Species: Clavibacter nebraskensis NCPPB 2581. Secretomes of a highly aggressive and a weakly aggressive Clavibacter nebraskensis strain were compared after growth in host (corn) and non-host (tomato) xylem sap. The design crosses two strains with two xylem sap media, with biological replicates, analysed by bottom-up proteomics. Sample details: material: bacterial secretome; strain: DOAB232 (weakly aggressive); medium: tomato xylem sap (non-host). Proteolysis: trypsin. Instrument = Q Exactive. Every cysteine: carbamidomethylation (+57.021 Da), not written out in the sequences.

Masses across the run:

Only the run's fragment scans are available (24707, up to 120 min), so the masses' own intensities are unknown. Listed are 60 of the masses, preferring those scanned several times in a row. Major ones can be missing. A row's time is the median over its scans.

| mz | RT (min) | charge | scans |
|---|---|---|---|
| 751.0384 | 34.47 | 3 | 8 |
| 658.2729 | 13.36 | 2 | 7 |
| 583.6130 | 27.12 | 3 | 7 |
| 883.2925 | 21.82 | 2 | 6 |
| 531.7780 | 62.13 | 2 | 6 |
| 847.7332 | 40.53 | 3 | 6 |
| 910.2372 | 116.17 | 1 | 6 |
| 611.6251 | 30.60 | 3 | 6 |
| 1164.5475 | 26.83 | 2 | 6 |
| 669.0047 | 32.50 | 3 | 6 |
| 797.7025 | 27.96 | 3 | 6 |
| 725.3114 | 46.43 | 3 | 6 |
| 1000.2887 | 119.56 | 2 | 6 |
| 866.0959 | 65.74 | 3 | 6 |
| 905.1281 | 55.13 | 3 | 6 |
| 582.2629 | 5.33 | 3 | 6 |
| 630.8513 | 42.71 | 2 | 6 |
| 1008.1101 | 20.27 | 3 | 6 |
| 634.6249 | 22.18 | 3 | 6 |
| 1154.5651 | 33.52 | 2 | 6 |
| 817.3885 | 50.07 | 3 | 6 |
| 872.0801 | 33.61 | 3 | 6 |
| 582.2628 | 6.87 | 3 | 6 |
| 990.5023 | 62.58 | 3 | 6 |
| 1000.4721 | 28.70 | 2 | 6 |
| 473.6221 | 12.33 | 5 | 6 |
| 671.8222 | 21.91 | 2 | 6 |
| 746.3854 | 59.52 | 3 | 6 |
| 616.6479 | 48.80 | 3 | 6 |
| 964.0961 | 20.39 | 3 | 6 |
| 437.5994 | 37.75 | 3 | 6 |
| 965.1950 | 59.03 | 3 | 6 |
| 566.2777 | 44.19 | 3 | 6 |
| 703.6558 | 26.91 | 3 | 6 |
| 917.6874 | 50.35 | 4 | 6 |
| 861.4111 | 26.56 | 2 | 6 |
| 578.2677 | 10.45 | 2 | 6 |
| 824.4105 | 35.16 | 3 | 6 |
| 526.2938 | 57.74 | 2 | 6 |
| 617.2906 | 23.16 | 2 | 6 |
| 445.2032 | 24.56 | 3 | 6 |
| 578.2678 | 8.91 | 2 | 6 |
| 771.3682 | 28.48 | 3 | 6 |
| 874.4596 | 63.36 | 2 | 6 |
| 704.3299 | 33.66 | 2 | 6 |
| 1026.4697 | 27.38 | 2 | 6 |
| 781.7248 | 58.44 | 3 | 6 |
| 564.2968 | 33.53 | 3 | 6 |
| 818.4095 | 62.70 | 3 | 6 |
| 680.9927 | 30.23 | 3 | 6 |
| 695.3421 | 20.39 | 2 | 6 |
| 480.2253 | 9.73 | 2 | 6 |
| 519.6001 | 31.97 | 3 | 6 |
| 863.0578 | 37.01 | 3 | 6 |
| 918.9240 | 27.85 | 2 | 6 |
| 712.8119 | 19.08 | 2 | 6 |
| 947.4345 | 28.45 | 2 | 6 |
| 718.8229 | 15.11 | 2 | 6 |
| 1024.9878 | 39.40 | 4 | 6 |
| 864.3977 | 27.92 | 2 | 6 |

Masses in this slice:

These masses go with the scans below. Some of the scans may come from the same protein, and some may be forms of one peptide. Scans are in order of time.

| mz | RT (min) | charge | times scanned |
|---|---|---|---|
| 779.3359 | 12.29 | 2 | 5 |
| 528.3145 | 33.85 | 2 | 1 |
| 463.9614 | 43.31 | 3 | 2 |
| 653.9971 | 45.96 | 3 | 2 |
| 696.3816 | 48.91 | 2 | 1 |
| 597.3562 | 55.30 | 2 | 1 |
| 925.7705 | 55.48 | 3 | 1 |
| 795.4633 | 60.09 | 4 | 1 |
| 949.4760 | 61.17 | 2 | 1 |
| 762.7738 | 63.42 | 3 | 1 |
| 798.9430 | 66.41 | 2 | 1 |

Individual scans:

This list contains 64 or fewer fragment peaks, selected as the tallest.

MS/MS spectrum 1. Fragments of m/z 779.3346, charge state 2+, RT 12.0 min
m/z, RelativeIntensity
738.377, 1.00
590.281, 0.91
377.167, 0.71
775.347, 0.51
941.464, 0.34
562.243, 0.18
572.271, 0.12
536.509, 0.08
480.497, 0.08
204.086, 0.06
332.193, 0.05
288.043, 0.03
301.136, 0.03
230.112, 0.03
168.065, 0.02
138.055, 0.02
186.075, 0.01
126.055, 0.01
Proposed sequence: not identified

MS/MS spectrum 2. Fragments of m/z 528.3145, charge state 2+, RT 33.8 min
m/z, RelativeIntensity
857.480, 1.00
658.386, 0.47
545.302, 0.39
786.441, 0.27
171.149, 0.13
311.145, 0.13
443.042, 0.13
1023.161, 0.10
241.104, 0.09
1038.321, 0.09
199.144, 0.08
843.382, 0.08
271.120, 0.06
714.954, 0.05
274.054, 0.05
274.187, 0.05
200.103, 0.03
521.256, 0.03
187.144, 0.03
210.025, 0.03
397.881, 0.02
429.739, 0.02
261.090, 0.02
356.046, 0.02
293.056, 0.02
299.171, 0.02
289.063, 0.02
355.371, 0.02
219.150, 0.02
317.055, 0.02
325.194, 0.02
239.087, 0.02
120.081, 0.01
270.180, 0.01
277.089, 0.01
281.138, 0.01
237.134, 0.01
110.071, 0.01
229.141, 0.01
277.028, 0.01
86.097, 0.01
Proposed sequence: VVAQLAAEVR 0.99
Fragment assignments:
86.097	L/I immonium
171.149	a2
199.144	b2
200.103	internal AQ
270.180	b3
274.187	y2
299.171	internal VAQ
545.302	y5
658.386	y6
786.441	y7
857.480	y8

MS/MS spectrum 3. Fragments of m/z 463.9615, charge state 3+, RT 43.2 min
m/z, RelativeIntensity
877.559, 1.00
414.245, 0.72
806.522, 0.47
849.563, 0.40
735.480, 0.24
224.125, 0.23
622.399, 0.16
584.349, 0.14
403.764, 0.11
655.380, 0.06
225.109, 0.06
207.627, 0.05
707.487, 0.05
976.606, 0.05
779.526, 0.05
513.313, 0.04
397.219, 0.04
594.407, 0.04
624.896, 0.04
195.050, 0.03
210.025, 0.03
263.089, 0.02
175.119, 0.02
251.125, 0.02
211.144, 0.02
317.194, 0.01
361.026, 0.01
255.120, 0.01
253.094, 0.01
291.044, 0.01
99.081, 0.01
Proposed sequence: AALRPLLAAVPAAR 0.99
Fragment assignments:
175.119	y1
207.627	y4^2+
211.144	internal PL
317.194	y3
397.219	y4-17
403.764	b8^2+
414.245	y4
513.313	y5
584.349	y6
594.407	a6
622.399	b6
655.380	y7
707.487	a7
735.480	b7
806.522	b8
849.563	a9
877.559	b9

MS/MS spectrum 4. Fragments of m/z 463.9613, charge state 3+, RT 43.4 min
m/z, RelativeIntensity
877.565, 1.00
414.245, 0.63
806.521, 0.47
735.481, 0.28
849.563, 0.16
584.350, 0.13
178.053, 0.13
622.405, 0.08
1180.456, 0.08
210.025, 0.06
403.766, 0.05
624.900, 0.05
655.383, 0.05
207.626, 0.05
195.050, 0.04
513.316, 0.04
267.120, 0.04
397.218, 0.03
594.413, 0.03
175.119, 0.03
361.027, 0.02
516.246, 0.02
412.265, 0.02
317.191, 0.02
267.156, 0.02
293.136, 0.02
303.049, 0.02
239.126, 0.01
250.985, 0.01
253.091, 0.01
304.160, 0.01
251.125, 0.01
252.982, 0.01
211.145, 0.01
Same precursor as scan 3 and at about the same time. Shared peaks include that scan's b9, y1, y3, y4, y4^2+, y5, y6 and y7.
Proposed sequence: AALRPLLAAVPAAR 0.99
Fragment assignments:
175.119	y1
207.626	y4^2+
211.145	internal PL
317.191	y3
397.218	y4-17
403.766	b8^2+
412.265	b4
414.245	y4
513.316	y5
584.350	y6
622.405	b6
655.383	y7
735.481	b7
806.521	b8
849.563	a9
877.565	b9

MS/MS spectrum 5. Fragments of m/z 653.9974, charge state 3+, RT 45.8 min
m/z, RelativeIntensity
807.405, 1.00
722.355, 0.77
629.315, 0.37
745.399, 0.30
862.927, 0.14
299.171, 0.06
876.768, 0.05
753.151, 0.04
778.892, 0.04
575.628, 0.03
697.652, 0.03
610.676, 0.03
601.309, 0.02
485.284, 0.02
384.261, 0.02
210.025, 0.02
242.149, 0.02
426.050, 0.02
Proposed sequence: no reliable match

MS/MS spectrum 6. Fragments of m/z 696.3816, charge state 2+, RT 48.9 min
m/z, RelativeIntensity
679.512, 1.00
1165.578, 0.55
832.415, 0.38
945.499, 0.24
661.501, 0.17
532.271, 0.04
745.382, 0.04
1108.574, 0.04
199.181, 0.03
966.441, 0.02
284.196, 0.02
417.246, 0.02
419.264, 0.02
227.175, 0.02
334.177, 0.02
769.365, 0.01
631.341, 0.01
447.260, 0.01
Proposed sequence: LLGYLSNVDIER 0.99
Fragment assignments:
199.181	a2
227.175	b2
284.196	b3
334.177	internal LGY
417.246	y3
419.264	a4
447.260	b4
532.271	y4
631.341	y5
745.382	y6
832.415	y7
945.499	y8
1165.578	y10

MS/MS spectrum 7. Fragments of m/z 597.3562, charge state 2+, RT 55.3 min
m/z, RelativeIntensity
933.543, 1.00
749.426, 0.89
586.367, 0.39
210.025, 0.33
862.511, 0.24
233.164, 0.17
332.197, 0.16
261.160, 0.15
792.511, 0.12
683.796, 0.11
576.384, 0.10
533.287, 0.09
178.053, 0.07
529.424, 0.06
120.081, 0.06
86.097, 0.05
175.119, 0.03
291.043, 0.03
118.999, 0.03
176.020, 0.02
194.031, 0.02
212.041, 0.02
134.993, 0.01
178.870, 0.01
Proposed sequence: LFALYGQLIR 0.99
Fragment assignments:
86.097	L/I immonium
120.081	F immonium
175.119	y1
233.164	a2
261.160	b2
332.197	b3
586.367	y5
749.426	y6
862.511	y7
933.543	y8

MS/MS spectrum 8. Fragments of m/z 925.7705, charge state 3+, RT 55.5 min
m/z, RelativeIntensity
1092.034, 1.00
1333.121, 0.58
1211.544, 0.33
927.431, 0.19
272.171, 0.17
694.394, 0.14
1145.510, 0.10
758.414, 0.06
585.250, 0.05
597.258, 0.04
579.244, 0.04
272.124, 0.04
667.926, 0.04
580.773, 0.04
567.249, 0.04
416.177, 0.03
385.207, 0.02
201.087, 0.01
Proposed sequence: AEALPSGDLDYGYLVDDADTPLPDPR 0.60
Fragment assignments:
201.087	b2
272.124	b3
272.171	y2
385.207	b4
585.250	internal PSGDLD
694.394	y6
1211.544	y11

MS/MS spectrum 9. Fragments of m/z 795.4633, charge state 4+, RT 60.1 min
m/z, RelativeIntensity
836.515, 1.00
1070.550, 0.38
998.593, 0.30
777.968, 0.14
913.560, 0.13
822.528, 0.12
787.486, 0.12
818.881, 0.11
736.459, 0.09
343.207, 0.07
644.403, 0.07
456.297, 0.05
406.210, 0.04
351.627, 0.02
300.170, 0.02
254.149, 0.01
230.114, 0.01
Proposed sequence: RVPVVGERPALLLATVPGVALGDDEVVLPAR 0.90
Fragment assignments:
254.149	internal VPG
343.207	y3
456.297	y4
644.403	b12^2+
736.459	b14^2+
777.968	b15-18^2+
836.515	b16^2+
913.560	b18^2+
998.593	b20^2+
1070.550	y10

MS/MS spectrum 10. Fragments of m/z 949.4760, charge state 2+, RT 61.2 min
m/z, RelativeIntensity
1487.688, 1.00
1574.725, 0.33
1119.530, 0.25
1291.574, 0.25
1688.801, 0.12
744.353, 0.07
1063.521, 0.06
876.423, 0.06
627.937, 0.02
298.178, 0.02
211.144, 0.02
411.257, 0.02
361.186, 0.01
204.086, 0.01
Proposed sequence: LPLSPVGDGWWTLDADR 0.90
Fragment assignments:
211.144	b2
298.178	internal PLS
361.186	y3
411.257	b4
744.353	y13^2+
876.423	y7
1119.530	y9
1291.574	y11
1487.688	y13
1574.725	y14

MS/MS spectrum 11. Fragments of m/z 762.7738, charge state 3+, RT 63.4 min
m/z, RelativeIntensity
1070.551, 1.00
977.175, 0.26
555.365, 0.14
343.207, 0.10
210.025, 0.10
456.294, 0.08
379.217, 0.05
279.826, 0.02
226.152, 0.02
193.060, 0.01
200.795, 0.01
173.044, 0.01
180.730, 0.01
Compared with scan 9, this peptide measures about 892.52 Da lighter. The peaks in common include that scan's y3, y4 and y10.
Proposed sequence: PALLLATVPGVALGDDEVVLPAR 0.60
Fragment assignments:
343.207	y3
456.294	y4
555.365	y5
1070.551	y10

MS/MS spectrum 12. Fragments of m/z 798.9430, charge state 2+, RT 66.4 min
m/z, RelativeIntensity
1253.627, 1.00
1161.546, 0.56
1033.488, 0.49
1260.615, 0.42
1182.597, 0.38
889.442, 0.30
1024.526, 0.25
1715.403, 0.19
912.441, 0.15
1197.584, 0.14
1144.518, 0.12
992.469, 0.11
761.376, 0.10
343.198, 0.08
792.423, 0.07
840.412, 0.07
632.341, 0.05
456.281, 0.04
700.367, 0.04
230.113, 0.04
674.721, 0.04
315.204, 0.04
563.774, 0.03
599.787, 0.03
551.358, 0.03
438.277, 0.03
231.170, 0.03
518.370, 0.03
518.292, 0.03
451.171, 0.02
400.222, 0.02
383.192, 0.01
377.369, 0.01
Proposed sequence: SAAILGPVADSAEALLV 0.80
Fragment assignments:
230.113	b3
231.170	y2
315.204	a4
343.198	b4
383.192	internal PVAD
456.281	b5
1182.597	b13
1253.627	b14

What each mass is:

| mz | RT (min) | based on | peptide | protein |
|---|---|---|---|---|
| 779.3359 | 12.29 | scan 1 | unknown | - |
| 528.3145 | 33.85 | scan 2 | VVAQLAAEVR | Glycosyl hydrolase, family 18 (A0AAI8ZFN1) |
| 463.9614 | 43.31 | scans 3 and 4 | AALRPLLAAVPAAR | Glycosyl hydrolase, family 18 (A0AAI8ZFN1) |
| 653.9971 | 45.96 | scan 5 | unknown | - |
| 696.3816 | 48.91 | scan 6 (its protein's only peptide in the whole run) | LLGYLSNVDIER | rpsO (rests on one peptide) |
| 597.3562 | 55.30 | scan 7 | LFALYGQLIR | treZ |
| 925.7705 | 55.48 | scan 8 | AEALPSGDLDYGYLVDDADTPLPDPR (uncertain) | treZ, if the peptide is right |
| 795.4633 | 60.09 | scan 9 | RVPVVGERPALLLATVPGVALGDDEVVLPAR | treZ |
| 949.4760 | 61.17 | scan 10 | LPLSPVGDGWWTLDADR | treZ |
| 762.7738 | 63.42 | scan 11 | PALLLATVPGVALGDDEVVLPAR (uncertain) | treZ, if the peptide is right |
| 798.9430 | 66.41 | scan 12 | SAAILGPVADSAEALLV (uncertain) | treZ, if the peptide is right |

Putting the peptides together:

- Scans 2, 3 and 4: 2 peptides of Glycosyl hydrolase, family 18 (CMN_00077, A0AAI8ZFN1). These scans cover residues 171-180 and 273-286 of its 378 residues.
- Scans 7, 9 and 10: 3 peptides of Malto-oligosyltrehalose trehalohydrolase (treZ, A0AAI8ZI51). These scans cover residues 25-41, 498-507 and 553-583 of its 600 residues. Scans 8, 11 and 12 may belong here too.